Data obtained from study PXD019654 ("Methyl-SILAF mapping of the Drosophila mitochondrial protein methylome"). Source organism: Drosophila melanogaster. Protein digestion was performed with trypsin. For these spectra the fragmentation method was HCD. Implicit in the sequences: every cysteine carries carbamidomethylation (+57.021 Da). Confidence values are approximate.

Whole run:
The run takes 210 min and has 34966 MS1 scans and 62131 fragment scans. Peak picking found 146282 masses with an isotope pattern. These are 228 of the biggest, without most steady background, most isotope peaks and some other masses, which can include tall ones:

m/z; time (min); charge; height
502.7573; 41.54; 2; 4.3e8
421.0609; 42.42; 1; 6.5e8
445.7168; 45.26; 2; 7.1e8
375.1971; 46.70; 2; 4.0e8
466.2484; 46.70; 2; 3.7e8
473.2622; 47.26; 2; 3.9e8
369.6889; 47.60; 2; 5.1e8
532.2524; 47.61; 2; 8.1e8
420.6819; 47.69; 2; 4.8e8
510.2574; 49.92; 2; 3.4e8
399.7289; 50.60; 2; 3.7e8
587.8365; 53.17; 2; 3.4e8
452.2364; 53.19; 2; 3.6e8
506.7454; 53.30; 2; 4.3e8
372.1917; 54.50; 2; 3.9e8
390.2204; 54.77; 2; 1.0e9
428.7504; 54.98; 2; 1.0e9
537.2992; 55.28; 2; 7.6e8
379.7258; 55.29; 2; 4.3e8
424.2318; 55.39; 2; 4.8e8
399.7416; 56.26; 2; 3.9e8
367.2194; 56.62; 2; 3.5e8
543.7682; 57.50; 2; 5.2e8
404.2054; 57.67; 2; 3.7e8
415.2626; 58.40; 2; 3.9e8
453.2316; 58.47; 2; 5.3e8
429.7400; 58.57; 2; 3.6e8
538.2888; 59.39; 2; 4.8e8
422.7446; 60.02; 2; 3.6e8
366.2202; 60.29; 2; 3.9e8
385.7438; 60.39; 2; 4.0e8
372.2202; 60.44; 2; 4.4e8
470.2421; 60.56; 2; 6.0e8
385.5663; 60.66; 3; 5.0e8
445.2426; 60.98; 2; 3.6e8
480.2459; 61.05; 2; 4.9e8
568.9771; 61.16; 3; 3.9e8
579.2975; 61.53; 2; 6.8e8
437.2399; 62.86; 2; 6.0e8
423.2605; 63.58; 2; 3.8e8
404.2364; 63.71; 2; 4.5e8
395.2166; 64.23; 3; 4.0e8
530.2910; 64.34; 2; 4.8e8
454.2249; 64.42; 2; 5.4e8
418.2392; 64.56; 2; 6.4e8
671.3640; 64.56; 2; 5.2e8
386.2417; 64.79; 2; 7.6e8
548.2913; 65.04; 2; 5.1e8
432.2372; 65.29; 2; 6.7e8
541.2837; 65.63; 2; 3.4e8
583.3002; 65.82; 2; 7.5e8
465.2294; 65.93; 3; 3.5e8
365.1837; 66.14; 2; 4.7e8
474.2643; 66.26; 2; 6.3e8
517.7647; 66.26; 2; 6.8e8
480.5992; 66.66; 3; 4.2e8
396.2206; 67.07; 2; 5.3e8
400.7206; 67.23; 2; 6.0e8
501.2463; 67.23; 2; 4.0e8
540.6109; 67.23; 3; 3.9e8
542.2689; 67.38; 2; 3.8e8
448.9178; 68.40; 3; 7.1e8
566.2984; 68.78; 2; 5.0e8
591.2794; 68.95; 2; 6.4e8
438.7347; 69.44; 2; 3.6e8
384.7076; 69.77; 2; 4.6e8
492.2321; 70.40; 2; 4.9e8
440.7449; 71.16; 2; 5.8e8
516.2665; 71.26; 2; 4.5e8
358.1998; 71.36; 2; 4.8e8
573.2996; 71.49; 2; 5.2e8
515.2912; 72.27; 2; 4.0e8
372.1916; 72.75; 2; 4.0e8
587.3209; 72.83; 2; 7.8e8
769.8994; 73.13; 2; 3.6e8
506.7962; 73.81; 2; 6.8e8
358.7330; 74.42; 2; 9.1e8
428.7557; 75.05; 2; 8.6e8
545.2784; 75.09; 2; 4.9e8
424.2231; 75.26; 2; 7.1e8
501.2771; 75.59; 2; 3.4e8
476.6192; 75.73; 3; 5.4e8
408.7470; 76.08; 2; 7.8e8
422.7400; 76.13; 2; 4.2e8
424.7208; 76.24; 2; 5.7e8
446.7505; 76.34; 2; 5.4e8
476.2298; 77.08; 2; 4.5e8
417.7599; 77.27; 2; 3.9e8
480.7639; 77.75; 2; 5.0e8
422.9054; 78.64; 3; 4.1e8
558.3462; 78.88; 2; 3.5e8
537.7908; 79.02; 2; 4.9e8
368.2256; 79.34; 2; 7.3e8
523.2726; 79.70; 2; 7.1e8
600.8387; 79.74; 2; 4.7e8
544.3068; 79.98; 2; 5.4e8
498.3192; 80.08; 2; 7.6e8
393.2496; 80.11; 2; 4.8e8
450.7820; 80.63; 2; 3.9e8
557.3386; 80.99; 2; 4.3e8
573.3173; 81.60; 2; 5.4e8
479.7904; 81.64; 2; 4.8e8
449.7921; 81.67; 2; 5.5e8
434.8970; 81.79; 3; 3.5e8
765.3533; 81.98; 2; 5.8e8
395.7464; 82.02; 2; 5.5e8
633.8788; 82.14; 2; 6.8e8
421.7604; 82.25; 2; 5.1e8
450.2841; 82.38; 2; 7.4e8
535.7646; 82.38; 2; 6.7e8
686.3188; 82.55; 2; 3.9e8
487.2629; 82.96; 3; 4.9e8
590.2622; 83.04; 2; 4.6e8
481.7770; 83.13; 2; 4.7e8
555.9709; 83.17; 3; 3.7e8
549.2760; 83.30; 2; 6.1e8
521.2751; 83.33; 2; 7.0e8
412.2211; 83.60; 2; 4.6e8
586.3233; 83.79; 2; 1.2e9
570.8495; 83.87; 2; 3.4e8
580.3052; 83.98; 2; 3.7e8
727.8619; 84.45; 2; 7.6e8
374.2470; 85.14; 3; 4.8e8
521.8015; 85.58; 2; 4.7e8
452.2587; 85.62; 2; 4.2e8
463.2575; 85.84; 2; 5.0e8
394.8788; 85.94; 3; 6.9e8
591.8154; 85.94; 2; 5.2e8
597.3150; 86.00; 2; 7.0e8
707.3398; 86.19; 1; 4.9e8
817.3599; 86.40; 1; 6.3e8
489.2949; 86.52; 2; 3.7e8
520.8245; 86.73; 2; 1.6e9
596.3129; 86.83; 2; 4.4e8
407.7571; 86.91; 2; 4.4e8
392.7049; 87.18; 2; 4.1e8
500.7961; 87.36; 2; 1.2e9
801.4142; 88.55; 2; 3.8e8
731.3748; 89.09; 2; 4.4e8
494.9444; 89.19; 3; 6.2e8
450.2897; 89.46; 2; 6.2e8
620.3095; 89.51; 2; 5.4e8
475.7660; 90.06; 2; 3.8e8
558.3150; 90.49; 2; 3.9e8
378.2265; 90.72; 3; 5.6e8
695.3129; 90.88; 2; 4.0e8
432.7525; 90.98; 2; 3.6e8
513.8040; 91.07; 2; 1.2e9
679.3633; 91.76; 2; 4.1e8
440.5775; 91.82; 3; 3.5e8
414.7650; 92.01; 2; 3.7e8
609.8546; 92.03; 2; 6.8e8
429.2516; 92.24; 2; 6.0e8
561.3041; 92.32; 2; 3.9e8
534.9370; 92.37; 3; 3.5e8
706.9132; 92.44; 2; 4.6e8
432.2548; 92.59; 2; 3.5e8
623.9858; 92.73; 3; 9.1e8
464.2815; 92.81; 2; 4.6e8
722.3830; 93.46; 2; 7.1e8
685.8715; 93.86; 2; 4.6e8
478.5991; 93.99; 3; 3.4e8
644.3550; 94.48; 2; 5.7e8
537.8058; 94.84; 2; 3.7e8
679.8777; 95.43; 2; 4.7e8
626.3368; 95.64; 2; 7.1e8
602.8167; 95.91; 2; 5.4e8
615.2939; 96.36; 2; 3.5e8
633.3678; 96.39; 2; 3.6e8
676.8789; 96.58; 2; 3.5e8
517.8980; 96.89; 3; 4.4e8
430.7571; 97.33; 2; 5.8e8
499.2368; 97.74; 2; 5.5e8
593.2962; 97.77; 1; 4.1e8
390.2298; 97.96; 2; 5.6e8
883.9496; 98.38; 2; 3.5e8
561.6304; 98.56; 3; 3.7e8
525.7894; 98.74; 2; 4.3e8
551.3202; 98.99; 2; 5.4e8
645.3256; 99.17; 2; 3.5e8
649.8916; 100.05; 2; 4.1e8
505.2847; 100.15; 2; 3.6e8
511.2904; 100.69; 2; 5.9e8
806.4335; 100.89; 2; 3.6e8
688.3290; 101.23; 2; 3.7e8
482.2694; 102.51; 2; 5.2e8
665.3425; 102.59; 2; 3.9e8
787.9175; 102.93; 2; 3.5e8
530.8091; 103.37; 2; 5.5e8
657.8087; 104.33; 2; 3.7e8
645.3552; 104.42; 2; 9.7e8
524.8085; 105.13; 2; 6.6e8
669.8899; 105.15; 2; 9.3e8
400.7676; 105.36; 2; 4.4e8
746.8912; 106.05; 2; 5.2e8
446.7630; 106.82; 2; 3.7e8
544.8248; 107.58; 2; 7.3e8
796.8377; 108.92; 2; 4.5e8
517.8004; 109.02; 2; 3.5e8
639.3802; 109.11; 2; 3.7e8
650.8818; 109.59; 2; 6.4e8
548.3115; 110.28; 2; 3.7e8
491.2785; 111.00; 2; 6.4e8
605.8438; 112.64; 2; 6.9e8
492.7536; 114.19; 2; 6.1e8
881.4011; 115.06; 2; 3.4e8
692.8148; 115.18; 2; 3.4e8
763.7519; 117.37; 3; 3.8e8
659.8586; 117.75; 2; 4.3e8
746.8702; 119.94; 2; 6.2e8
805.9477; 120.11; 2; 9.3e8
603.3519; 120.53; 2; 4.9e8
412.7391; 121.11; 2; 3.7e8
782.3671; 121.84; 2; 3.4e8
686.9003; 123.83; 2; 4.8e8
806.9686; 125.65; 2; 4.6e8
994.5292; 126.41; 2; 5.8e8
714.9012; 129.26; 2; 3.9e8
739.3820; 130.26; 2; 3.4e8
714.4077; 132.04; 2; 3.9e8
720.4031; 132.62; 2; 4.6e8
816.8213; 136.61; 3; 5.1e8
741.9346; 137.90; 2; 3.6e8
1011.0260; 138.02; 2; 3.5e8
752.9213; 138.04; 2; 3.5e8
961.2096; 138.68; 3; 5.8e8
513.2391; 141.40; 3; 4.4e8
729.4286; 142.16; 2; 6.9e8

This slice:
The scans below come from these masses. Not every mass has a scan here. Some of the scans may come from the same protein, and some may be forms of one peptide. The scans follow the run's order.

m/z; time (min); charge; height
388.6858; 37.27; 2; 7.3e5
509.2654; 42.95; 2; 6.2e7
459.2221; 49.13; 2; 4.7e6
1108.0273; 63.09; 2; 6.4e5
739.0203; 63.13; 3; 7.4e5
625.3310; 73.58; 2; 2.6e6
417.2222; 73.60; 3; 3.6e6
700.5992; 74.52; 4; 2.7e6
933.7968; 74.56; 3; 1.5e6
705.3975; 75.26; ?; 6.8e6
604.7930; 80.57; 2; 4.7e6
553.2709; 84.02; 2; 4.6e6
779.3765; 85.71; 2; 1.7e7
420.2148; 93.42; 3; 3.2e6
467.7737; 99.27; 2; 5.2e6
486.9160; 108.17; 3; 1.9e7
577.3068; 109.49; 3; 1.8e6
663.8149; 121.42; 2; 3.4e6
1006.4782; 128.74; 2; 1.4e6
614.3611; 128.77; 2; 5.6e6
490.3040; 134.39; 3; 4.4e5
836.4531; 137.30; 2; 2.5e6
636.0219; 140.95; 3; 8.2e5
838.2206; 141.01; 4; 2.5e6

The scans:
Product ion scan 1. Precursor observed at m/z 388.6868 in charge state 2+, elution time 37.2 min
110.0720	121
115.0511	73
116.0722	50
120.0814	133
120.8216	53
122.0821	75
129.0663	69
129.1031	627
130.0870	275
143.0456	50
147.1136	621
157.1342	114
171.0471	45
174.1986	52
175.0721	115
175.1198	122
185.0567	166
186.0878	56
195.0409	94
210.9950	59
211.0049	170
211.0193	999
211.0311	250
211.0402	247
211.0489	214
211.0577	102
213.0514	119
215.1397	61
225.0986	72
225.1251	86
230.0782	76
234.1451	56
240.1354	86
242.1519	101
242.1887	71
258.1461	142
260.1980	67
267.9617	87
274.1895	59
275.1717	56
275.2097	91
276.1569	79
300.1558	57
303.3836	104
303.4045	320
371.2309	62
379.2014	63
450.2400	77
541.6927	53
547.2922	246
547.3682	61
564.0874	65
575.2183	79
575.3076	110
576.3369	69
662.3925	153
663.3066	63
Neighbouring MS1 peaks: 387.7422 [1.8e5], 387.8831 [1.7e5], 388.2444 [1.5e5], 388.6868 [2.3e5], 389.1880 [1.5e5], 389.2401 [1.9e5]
Interpretation: DNPAMTK (favoured, 70%) / another sequence or form (outside chance, 30%)
From: histidine--tRNA ligase (HisRS, Q8IQX8), if the peptide is right
What each peak is: 129.10 y1-H2O+; 130.09 y1-NH3+; 147.11 y1+; 213.05 b2-NH3+; 230.08 b2+; 379.20 y3+; 450.24 y4+; 547.29 y5+

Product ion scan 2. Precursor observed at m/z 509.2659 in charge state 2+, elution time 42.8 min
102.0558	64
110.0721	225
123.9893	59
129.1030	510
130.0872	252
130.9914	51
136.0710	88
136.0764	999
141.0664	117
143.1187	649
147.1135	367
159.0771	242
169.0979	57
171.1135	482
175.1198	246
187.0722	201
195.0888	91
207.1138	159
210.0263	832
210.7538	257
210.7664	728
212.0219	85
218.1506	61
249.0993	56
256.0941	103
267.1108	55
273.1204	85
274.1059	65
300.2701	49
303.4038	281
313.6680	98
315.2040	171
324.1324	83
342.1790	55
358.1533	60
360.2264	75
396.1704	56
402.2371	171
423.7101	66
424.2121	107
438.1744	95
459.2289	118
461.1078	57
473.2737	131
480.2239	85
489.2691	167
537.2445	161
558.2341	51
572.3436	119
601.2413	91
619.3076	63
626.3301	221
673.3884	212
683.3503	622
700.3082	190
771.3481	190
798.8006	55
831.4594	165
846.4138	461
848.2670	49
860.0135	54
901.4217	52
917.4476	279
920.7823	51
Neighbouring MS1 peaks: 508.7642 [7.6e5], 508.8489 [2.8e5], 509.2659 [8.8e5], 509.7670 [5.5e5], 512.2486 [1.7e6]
Interpretation: GESATVASPAK (secure, 99%)
From: histidine--tRNA ligase (HisRS, Q8IQX8)
What each peak is: 102.06 imm. E; 129.10 y1-H2O+; 130.09 y1-NH3+; 147.11 y1+; 159.08 a2+; 187.07 b2+; 218.15 y2+; 256.09 b3-H2O+; 274.11 b3+; 315.20 y3+; 402.24 y4+; 473.27 y5+; 572.34 y6+; 673.39 y7+; 831.46 y9+
Another precursor seems to contribute: VAYGHENVK, charge 2, m/z 508.76; its peaks: 171.11 b2+; 360.23 y3+; 489.27 y4+; 626.33 y5+; 683.35 y6+; 771.35 b7+; 846.41 y7+; 917.45 y8+

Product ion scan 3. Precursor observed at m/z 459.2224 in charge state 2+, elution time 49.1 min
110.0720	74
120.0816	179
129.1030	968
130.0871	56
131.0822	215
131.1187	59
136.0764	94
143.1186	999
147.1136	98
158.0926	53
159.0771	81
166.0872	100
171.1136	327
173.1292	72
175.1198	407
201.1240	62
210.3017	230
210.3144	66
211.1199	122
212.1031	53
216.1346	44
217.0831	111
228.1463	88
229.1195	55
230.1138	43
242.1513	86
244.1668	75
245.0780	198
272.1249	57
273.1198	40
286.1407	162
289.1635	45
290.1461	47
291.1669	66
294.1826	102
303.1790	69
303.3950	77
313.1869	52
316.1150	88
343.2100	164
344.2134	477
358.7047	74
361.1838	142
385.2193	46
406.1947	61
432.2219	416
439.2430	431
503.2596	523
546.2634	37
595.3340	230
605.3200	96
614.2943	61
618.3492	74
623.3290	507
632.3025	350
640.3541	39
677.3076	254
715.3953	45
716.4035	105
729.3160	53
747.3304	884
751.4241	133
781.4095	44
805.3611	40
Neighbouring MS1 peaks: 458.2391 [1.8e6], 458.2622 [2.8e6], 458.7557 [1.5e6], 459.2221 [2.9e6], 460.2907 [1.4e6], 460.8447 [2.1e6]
Interpretation: GLDEAAADR (secure, 99%)
From: histidine--tRNA ligase (HisRS, Q8IQX8)
What each peak is: 143.12 a2+; 158.09 y1-NH3+; 171.11 b2+; 175.12 y1+; 201.12 int(LD-CO); 217.08 int(DE-CO); 229.12 int(LD); 245.08 int(DE); 272.12 int(EAA); 273.12 y2-NH3+; 286.14 b3+; 290.15 y2+; 316.12 int(DEA); 361.18 y3+; 432.22 y4+; 503.26 y5+; 614.29 y6-H2O+; 632.30 y6+; 729.32 y7-H2O+; 747.33 y7+

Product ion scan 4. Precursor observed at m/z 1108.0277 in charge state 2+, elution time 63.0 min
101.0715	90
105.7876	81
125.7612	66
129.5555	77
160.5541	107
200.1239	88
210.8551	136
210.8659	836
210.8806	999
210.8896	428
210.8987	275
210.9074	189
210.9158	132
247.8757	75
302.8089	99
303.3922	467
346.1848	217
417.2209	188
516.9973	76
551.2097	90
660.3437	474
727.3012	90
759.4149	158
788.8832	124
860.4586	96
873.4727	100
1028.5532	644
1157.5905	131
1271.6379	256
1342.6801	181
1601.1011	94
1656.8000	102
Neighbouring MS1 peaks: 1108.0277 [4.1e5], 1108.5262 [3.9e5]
Interpretation: TSQQNGEQANEPATVGSVAGGGR (probable, 90%)
From: histidine--tRNA ligase (HisRS, Q8IQX8)
What each peak is: 101.07 imm. Q; 346.18 y4+; 417.22 y5+; 660.34 y8+; 727.30 b7-H2O+; 759.41 y9+; 860.46 y10+; 1028.55 y12+; 1157.59 y13+; 1271.64 y14+; 1342.68 y15+; 1656.80 y18+

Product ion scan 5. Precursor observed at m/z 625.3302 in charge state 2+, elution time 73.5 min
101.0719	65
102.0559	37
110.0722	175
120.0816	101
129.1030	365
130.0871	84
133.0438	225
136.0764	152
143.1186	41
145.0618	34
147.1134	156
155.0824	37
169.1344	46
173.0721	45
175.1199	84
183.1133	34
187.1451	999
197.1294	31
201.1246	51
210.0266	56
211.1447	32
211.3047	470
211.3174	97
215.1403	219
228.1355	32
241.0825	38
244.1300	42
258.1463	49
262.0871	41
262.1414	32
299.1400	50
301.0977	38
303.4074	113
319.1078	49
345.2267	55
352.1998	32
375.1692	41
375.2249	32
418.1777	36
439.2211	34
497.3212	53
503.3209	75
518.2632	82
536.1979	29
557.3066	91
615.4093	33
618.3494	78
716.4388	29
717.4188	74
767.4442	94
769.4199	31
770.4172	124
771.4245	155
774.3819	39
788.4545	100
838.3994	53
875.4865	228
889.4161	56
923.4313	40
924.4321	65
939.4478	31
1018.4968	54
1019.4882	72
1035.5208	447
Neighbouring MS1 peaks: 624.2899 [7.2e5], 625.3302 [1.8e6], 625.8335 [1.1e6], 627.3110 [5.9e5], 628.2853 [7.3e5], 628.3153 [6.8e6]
Interpretation: TICSAVDKLDK (secure, 99%)
From: histidine--tRNA ligase (HisRS, Q8IQX8)
What each peak is: 129.10 y1-H2O+; 130.09 y1-NH3+; 133.04 imm. C(cam); 147.11 y1+; 187.15 a2+; 197.13 b2-H2O+; 215.14 b2+; 244.13 y2-H2O+; 258.15 int(SAV); 262.14 y2+; 301.10 int(CSA-H2O); 319.11 int(CSA); 375.17 b3+; 375.22 y3+; 418.18 int(CSAV); 503.32 y4+; 518.26 y9++; 618.35 y5+; 717.42 y6+; 771.42 y7-NH3+; 788.45 y7+; 875.49 y8+; 1018.50 y9-NH3+; 1035.52 y9+

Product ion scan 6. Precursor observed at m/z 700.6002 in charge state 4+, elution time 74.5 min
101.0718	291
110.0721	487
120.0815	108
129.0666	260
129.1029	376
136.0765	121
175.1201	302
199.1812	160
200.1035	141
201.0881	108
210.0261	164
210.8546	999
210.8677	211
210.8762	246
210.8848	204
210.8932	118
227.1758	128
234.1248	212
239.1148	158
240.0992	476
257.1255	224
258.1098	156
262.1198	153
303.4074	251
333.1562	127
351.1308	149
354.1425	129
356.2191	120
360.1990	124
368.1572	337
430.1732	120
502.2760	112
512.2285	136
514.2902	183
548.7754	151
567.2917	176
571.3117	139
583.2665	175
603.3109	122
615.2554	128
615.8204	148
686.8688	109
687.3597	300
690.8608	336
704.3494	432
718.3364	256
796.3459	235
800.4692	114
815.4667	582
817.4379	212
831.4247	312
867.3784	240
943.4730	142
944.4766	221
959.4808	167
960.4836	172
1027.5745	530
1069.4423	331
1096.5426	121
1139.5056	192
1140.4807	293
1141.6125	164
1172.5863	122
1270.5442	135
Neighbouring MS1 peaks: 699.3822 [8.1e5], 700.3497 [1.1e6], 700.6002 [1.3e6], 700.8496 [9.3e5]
Interpretation: QQQAQVQQQQHEQLHQIDEEVAR at M+1 (probable, 85%) / another sequence or form (outside chance, 15%)
From: histidine--tRNA ligase (HisRS, Q8IQX8)
What each peak is: 101.07 a1+; 110.07 imm. H; 175.12 y1+; 239.11 b2-H2O+; 240.10 b2-NH3+; 257.13 b2+; 368.16 b3-NH3+; 548.78 y9++; 603.31 y5+; 718.34 y6+; 831.42 y7+; 959.48 y8+; 960.48 y8+ M+1; 1096.54 y9+

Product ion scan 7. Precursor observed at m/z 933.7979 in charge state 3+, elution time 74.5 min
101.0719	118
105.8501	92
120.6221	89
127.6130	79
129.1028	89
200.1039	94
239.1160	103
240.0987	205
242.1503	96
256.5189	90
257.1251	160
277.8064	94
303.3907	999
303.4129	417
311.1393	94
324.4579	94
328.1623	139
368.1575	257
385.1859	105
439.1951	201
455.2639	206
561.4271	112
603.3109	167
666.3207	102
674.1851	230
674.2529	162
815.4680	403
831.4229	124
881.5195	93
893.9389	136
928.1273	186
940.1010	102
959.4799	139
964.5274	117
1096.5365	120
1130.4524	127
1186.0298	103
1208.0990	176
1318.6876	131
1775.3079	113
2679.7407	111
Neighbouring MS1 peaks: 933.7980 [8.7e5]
Interpretation: QQQAQVQQQQHEQLHQIDEEVAR at M+1 (favoured, 80%) / another sequence or form (outside chance, 20%)
From: histidine--tRNA ligase (HisRS, Q8IQX8), if the peptide is right
What each peak is: 101.07 a1+; 239.12 b2-H2O+; 240.10 b2-NH3+; 257.13 b2+; 328.16 int(QQA); 368.16 b3-NH3+; 385.19 b3+; 439.20 b4-NH3+; 603.31 y5+; 666.32 b6-NH3+; 831.42 y7+; 959.48 y8+; 1096.54 y9+

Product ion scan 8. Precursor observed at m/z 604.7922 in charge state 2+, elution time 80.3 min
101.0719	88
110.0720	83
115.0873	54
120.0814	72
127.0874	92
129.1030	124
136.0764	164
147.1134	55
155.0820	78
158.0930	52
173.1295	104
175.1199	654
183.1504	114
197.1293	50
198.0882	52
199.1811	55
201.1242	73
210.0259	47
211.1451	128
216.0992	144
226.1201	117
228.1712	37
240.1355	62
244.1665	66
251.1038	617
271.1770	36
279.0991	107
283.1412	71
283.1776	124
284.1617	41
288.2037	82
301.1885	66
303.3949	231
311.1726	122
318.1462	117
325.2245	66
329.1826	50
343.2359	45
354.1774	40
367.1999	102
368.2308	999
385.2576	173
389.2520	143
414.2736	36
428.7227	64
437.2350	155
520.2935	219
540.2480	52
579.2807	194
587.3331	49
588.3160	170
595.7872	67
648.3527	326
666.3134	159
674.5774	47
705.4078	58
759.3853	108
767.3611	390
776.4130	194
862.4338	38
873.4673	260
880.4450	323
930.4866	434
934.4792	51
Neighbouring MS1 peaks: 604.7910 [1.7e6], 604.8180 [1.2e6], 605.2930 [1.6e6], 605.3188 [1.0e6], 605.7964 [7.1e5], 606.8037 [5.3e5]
Interpretation: DYGPQQMTLR (secure, 99%)
From: histidine--tRNA ligase (HisRS, Q8IQX8)
What each peak is: 101.07 imm. Q; 127.09 int(GP-CO); 136.08 imm. Y; 155.08 int(GP); 158.09 y1-NH3+; 175.12 y1+; 226.12 int(PQ); 251.10 a2+; 271.18 y2-NH3+; 279.10 b2+; 283.14 int(GPQ); 288.20 y2+; 318.15 int(YGP); 354.18 int(PQQ); 389.25 y3+; 428.72 y7-NH3++; 437.24 y7++; 520.29 y4+; 595.79 precursor-H2O++; 648.35 y5+; 759.39 y6-NH3+; 776.41 y6+; 873.47 y7+; 930.49 y8+

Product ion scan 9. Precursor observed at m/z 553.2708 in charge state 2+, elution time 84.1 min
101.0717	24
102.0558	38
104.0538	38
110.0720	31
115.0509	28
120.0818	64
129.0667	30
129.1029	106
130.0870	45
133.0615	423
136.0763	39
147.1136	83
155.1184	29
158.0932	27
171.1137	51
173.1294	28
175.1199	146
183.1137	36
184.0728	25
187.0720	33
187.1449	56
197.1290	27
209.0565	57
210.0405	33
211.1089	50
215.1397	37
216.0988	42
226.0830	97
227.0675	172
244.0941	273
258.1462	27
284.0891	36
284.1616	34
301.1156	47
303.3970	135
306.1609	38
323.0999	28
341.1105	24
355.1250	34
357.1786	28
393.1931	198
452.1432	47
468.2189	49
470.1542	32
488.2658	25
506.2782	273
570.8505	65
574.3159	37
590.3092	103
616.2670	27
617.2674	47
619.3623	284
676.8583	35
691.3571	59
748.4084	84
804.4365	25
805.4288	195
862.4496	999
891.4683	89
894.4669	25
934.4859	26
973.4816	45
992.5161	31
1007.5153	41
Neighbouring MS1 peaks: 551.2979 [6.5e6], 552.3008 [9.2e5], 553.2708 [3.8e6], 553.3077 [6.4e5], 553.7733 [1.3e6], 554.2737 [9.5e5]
Interpretation: DQGGEILSMR (secure, 99%)
From: histidine--tRNA ligase (HisRS, Q8IQX8)
What each peak is: 101.07 imm. Q; 102.06 imm. E; 104.05 imm. M; 115.05 int(GG); 158.09 y1-NH3+; 175.12 y1+; 187.07 int(GE); 216.10 a2+; 226.08 b2-H2O+; 227.07 b2-NH3+; 244.09 b2+; 284.09 b3-NH3+; 301.12 b3+; 306.16 y2+; 341.11 b4-NH3+; 357.18 int(GGEI); 393.19 y3+; 470.15 b5-NH3+; 488.27 y4-H2O+; 506.28 y4+; 619.36 y5+; 748.41 y6+; 805.43 y7+; 862.45 y8+; 973.48 y9-NH3+

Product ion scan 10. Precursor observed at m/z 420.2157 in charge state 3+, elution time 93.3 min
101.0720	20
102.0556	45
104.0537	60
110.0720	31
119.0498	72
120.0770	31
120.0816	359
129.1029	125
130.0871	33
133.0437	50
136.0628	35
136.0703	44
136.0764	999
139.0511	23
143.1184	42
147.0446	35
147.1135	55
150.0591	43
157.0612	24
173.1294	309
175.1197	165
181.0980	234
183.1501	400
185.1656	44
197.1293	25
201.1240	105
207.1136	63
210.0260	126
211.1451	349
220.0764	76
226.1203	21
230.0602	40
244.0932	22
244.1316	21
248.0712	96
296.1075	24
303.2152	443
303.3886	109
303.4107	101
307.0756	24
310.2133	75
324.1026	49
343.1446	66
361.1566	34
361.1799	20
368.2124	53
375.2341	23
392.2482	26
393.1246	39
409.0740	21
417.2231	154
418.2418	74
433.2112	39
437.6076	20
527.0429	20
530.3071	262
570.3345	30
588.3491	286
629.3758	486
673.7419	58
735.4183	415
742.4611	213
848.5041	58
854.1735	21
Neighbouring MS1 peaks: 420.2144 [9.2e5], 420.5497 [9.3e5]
Interpretation: YCSIFGLDKR (secure, 99%)
From: histidine--tRNA ligase (HisRS, Q8IQX8)
What each peak is: 120.08 imm. F; 133.04 imm. C(cam); 136.08 imm. Y; 173.13 int(SI-CO); 175.12 y1+; 201.12 int(SI); 220.08 int(CS-CO); 230.06 int(CS-H2O); 244.13 int(DK); 248.07 int(CS); 296.11 a2+; 303.22 y2+; 324.10 b2+; 343.14 int(CSI-H2O); 361.16 int(CSI); 368.21 y6++; 393.12 b3-H2O+; 418.24 y3+; 433.21 int(FGLD); 570.33 y5-H2O+; 588.35 y5+; 735.42 y6+; 848.50 y7+

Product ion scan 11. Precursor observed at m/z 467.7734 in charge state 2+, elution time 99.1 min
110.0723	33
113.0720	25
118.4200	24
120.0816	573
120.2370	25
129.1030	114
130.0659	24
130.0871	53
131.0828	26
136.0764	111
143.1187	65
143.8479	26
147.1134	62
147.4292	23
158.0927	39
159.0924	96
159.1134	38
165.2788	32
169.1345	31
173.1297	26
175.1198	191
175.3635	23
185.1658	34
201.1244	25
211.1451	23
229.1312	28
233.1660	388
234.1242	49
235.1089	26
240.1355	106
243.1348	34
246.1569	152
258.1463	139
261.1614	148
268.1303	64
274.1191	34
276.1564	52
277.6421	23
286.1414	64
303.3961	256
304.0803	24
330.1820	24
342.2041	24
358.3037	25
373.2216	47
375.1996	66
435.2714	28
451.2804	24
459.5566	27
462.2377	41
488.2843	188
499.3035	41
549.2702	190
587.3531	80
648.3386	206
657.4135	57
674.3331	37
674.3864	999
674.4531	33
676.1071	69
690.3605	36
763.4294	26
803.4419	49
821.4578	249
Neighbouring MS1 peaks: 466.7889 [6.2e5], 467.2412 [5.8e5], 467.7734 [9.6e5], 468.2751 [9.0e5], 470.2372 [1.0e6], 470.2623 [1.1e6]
Interpretation: IFSVLEAR (secure, 99%)
From: histidine--tRNA ligase (HisRS, Q8IQX8)
What each peak is: 120.08 imm. F; 158.09 y1-NH3+; 175.12 y1+; 229.13 y2-NH3+; 233.17 a2+; 235.11 int(FS); 243.13 int(LE); 246.16 y2+; 261.16 b2+; 330.18 b3-H2O+; 342.20 int(VLE); 375.20 y3+; 488.28 y4+; 587.35 y5+; 674.39 y6+; 803.44 y7-H2O+; 821.46 y7+

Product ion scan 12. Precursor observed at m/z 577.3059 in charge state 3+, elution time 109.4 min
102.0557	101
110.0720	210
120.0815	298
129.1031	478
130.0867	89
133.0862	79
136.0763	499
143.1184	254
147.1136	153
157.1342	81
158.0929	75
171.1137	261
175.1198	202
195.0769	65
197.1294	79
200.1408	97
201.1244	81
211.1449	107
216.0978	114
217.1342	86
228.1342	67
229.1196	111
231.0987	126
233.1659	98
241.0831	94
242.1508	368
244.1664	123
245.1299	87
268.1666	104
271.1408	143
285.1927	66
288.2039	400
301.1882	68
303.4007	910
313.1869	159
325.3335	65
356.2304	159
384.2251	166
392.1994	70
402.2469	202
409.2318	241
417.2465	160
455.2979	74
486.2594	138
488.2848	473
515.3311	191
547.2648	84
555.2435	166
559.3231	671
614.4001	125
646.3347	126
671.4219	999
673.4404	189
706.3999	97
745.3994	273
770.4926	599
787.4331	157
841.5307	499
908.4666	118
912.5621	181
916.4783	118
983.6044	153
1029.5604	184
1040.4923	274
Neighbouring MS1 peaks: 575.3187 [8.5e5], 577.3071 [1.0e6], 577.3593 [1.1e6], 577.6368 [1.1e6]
Interpretation: EETNVKLEDLAAEIR (secure, 99%)
From: histidine--tRNA ligase (HisRS, Q8IQX8)
What each peak is: 102.06 a1+; 158.09 y1-NH3+; 175.12 y1+; 231.10 a2+; 241.08 b2-H2O+; 288.20 y2+; 417.25 y3+; 455.30 int(NVKL); 486.26 int(KLED); 488.28 y4+; 555.24 b5-H2O+; 559.32 y5+; 787.43 y7+; 916.48 y8+; 1029.56 y9+; 1040.49 b9-H2O+
Another precursor seems to contribute: GLAAAVGVLGVAR, charge 2, m/z 577.36; its peaks: 171.11 b2+; 242.15 b3+; 313.19 b4+; 384.23 b5+; 402.25 y4+; 515.33 y5+; 614.40 y6+; 671.42 y7+; 770.49 y8+; 841.53 y9+; 912.56 y10+; 983.60 y11+

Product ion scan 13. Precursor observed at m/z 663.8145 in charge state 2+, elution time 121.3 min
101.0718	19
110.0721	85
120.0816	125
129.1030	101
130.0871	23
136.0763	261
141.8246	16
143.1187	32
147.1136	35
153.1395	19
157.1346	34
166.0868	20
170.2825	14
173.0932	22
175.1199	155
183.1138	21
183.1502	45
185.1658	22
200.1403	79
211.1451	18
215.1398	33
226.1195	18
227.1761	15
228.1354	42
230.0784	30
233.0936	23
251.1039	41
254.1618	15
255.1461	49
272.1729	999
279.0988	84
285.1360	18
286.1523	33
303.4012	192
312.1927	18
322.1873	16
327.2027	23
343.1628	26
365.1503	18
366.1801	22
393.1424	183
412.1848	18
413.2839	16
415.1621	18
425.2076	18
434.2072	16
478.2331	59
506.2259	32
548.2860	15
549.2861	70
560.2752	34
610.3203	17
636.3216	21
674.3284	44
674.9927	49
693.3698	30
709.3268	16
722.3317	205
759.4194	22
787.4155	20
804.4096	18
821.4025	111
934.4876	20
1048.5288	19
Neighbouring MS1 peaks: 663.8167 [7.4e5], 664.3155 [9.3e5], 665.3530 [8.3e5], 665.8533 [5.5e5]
Interpretation: YDNLVGMFDPR (secure, 99%)
From: histidine--tRNA ligase (HisRS, Q8IQX8)
What each peak is: 120.08 imm. F; 136.08 imm. Y; 175.12 y1+; 200.14 int(NL-CO); 228.14 int(NL); 230.08 int(DN); 251.10 a2+; 254.16 y2-H2O+; 255.15 y2-NH3+; 272.17 y2+; 279.10 b2+; 327.20 int(NLV); 343.16 int(DNL); 365.15 a3+; 393.14 b3+; 478.23 a4+; 506.23 b4+; 722.33 y6+; 821.40 y7+; 934.49 y8+; 1048.53 y9+

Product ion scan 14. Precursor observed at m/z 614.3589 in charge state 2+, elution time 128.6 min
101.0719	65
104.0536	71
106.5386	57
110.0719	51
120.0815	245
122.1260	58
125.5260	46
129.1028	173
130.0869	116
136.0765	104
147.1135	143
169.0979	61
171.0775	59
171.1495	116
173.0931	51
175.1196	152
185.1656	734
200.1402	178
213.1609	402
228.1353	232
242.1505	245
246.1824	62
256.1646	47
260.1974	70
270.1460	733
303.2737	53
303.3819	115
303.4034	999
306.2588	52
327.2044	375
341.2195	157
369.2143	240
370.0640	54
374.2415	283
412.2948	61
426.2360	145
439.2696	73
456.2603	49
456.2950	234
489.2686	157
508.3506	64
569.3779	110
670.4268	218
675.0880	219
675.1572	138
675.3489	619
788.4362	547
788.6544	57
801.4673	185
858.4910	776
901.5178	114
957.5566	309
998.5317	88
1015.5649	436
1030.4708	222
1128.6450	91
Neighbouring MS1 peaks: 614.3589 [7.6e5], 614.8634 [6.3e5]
Interpretation: VLNLLWDAGVK (secure, 99%)
From: histidine--tRNA ligase (HisRS, Q8IQX8)
What each peak is: 129.10 y1-H2O+; 130.09 y1-NH3+; 147.11 y1+; 185.17 a2+; 213.16 b2+; 228.14 int(AGV); 246.18 y2+; 327.20 b3+; 341.22 int(LNL); 374.24 y4+; 489.27 y5+; 675.35 y6+; 788.44 y7+; 901.52 y8+; 998.53 y9-NH3+; 1015.56 y9+; 1128.65 y10+

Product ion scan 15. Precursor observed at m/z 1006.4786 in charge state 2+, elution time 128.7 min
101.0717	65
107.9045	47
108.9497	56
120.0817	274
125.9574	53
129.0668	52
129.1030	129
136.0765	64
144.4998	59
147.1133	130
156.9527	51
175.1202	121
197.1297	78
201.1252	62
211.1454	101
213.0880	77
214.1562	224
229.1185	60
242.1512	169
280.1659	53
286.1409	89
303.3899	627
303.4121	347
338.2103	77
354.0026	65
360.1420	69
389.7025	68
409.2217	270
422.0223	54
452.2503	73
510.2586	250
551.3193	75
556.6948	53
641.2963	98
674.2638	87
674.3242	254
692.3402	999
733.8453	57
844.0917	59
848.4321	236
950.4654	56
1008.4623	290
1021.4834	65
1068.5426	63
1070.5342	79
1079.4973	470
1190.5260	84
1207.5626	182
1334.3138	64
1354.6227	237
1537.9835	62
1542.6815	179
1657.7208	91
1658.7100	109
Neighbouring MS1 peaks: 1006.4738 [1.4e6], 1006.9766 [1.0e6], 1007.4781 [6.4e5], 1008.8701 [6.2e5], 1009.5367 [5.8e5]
Interpretation: QLLDGMFQACGVPADSFR (secure, 99%)
From: histidine--tRNA ligase (HisRS, Q8IQX8)
What each peak is: 101.07 a1+; 120.08 imm. F; 175.12 y1+; 197.13 int(VP); 201.13 int(LD-CO); 214.16 a2+; 229.12 int(LD); 242.15 b2+; 286.14 int(LDG); 338.21 b3-NH3+; 409.22 y3+; 452.25 b4-H2O+; 510.26 b5-NH3+; 641.30 b6-NH3+; 674.32 y6-H2O+; 692.34 y6+; 848.43 y8+; 1008.46 y9+; 1079.50 y10+; 1190.53 y11-NH3+; 1207.56 y11+; 1354.62 y12+; 1542.68 y14+; 1657.72 y15+; 1658.71 y15+ M+1

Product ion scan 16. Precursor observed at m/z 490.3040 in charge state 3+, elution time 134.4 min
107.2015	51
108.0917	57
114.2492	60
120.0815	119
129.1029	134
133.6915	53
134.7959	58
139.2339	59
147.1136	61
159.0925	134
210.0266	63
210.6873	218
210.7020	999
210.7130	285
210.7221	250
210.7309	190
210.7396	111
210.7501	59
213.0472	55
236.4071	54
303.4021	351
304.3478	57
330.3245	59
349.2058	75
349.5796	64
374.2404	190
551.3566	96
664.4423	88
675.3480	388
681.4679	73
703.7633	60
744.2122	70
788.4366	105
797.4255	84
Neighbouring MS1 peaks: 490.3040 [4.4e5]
Against scan 14, this peptide measures about 241.19 Da heavier. Shared peaks include that scan's y1+, y4+, y6+ and y7+.
Interpretation: LKVLNLLWDAGVK (probable, 90%)
From: histidine--tRNA ligase (HisRS, Q8IQX8)
What each peak is: 129.10 y1-H2O+; 147.11 y1+; 159.09 imm. W; 374.24 y4+; 551.36 b5-NH3+; 664.44 b6-NH3+; 675.35 y6+; 681.47 b6+; 788.44 y7+

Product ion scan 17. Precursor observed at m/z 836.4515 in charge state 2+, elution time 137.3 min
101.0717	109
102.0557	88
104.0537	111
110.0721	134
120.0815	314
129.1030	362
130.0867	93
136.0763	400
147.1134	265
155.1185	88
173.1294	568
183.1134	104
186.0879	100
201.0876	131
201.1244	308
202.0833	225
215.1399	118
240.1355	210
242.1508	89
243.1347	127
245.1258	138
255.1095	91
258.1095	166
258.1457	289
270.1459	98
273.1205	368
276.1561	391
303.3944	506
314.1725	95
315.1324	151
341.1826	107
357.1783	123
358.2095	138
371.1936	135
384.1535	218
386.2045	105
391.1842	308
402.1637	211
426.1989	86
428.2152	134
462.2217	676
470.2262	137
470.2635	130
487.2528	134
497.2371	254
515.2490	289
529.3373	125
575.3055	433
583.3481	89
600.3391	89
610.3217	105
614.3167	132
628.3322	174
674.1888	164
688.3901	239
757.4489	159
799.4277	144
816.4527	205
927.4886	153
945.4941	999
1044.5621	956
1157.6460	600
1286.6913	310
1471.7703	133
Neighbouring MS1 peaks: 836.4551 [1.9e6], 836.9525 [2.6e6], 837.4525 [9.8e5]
Interpretation: LSGGAELVEQLLAN[+0.9840]EK (secure, 99%)
From: histidine--tRNA ligase (HisRS, Q8IQX8)
What each peak is: 101.07 imm. Q; 102.06 imm. E; 129.10 y1-H2O+; 130.09 y1-NH3+; 147.11 y1+; 173.13 a2+; 183.11 b2-H2O+; 186.09 int(GGA); 201.09 int(AE); 201.12 b2+; 202.08 int(SGG); 215.14 int(EL-CO); 240.14 b3-H2O+; 242.15 int(QL); 243.13 int(EL); 258.11 int(EQ); 258.15 b3+; 273.12 int(SGGA); 276.16 y2+; 314.17 int(AEL); 315.13 int(GGAE); 357.18 int(VEQ); 358.21 a5+; 371.19 int(EQL); 386.20 b5+; 391.18 y3+; 462.22 y4+; 470.26 int(LVEQ); 487.25 a6+; 497.24 b6-H2O+; 515.25 b6+; 575.31 y5+; 600.34 a7+; 610.32 b7-H2O+; 628.33 b7+; 688.39 y6+; 799.43 y7-NH3+; 816.45 y7+; 927.49 y8-H2O+; 945.49 y8+; 1044.56 y9+; 1157.65 y10+; 1286.69 y11+; 1471.77 y14+

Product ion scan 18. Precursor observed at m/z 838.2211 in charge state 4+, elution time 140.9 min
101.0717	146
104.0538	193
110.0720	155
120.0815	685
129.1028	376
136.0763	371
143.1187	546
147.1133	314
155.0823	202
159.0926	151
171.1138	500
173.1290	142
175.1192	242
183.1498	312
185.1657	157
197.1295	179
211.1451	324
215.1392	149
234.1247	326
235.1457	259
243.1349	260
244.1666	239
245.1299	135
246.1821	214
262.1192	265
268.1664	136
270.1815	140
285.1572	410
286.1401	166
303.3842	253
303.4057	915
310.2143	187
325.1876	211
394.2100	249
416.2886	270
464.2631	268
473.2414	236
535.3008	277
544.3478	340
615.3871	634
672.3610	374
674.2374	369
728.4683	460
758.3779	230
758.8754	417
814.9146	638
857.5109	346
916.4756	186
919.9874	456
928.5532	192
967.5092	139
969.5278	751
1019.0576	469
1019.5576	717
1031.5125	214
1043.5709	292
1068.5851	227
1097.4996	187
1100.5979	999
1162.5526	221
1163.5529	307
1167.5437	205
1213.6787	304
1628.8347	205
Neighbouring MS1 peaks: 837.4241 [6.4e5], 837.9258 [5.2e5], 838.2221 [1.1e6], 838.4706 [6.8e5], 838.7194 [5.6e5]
Interpretation: LLVQLQHCEEHQIPLVVVLGDAELAQGLVK at M+1 (secure, 99%)
From: histidine--tRNA ligase (HisRS, Q8IQX8)
What each peak is: 101.07 imm. Q; 110.07 imm. H; 129.10 y1-H2O+; 147.11 y1+; 246.18 y2+; 270.18 int(VLG); 286.14 int(LGD); 310.21 int(PLV); 416.29 y4+; 544.35 y5+; 615.39 y6+; 728.47 y7+; 758.38 b12++; 758.88 b12++ M+1; 814.91 b13++; 857.51 y8+; 919.99 b15++; 928.55 y9+; 969.53 b16++; 1019.06 b17++; 1019.56 b17++ M+1; 1043.57 y10+; 1068.59 b18++; 1100.60 y11+; 1213.68 y12+; 1628.83 b13+

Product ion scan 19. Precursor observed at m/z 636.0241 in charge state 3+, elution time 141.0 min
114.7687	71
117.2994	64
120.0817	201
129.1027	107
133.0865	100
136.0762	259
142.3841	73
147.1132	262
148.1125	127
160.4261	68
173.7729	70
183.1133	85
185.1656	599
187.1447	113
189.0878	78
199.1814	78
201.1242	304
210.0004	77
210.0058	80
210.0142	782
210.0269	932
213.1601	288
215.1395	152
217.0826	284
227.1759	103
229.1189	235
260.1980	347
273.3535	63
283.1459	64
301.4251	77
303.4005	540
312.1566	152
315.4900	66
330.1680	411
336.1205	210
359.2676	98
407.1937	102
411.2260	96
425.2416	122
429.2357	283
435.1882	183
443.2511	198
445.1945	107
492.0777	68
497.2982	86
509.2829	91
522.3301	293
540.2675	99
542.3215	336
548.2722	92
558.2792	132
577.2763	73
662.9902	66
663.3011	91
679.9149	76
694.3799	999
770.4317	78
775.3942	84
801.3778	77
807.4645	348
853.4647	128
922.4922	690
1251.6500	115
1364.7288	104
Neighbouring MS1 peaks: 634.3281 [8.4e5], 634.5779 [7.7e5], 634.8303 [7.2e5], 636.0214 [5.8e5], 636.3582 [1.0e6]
Interpretation: IVSEILDTLDIGDYVIK (secure, 99%)
From: histidine--tRNA ligase (HisRS, Q8IQX8)
What each peak is: 129.10 y1-H2O+; 136.08 imm. Y; 147.11 y1+; 185.17 a2+; 187.14 int(TL-CO); 189.09 int(SE-CO); 199.18 int(IL-CO); 201.12 int(LD-CO); 213.16 b2+; 215.14 int(TL); 217.08 int(SE); 227.18 int(IL); 229.12 int(LD); 260.20 y2+; 312.16 int(SEI-H2O); 330.17 int(SEI); 336.12 int(GDY); 359.27 y3+; 411.23 b4-H2O+; 429.24 b4+; 435.19 int(GDYV); 443.25 int(SEIL); 445.19 int(DTLD); 509.28 y9-H2O++; 522.33 y4+; 542.32 b5+; 694.38 y6+; 770.43 b7+; 807.46 y7+; 853.46 b8-H2O+; 922.49 y8+; 1251.65 y11+; 1364.73 y12+

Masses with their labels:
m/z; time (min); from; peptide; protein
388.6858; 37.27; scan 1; DNPAMTK (uncertain); HisRS, if the peptide is right
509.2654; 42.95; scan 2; GESATVASPAK; HisRS
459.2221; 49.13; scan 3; GLDEAAADR; HisRS
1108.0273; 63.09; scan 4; TSQQNGEQANEPATVGSVAGGGR; HisRS
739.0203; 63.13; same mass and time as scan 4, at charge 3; TSQQNGEQANEPATVGSVAGGGR; HisRS
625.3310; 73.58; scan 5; TICSAVDKLDK; HisRS
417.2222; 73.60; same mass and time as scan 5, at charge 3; TICSAVDKLDK; HisRS
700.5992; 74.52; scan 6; QQQAQVQQQQHEQLHQIDEEVAR at M+1; HisRS
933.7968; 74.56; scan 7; QQQAQVQQQQHEQLHQIDEEVAR at M+1 (uncertain); HisRS, if the peptide is right
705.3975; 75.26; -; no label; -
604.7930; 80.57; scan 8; DYGPQQMTLR; HisRS
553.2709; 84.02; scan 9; DQGGEILSMR; HisRS
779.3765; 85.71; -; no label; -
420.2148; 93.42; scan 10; YCSIFGLDKR; HisRS
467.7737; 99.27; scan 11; IFSVLEAR; HisRS
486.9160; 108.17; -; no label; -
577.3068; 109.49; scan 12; EETNVKLEDLAAEIR; HisRS
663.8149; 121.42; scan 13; YDNLVGMFDPR; HisRS
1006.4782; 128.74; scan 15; QLLDGMFQACGVPADSFR; HisRS
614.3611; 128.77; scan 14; VLNLLWDAGVK; HisRS
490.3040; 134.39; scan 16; LKVLNLLWDAGVK; HisRS
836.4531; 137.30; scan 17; LSGGAELVEQLLAN[+0.9840]EK; HisRS
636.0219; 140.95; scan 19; IVSEILDTLDIGDYVIK; HisRS
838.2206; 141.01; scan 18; LLVQLQHCEEHQIPLVVVLGDAELAQGLVK at M+1; HisRS

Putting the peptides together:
- Scans 2, 3, 4, 5, 6, 8, 9, 10, 11, 12, 13, 14, 15, 16, 17, 18 and 19: 17 peptides of histidine--tRNA ligase (HisRS, Q8IQX8). These scans cover residues 58-80, 109-118, 164-173, 239-255, 260-288, 303-311, 318-333, 353-362, 387-431, 447-454, 483-495, 506-535 and 543-557 of its 564 residues. Scans 1 and 7 may belong here too.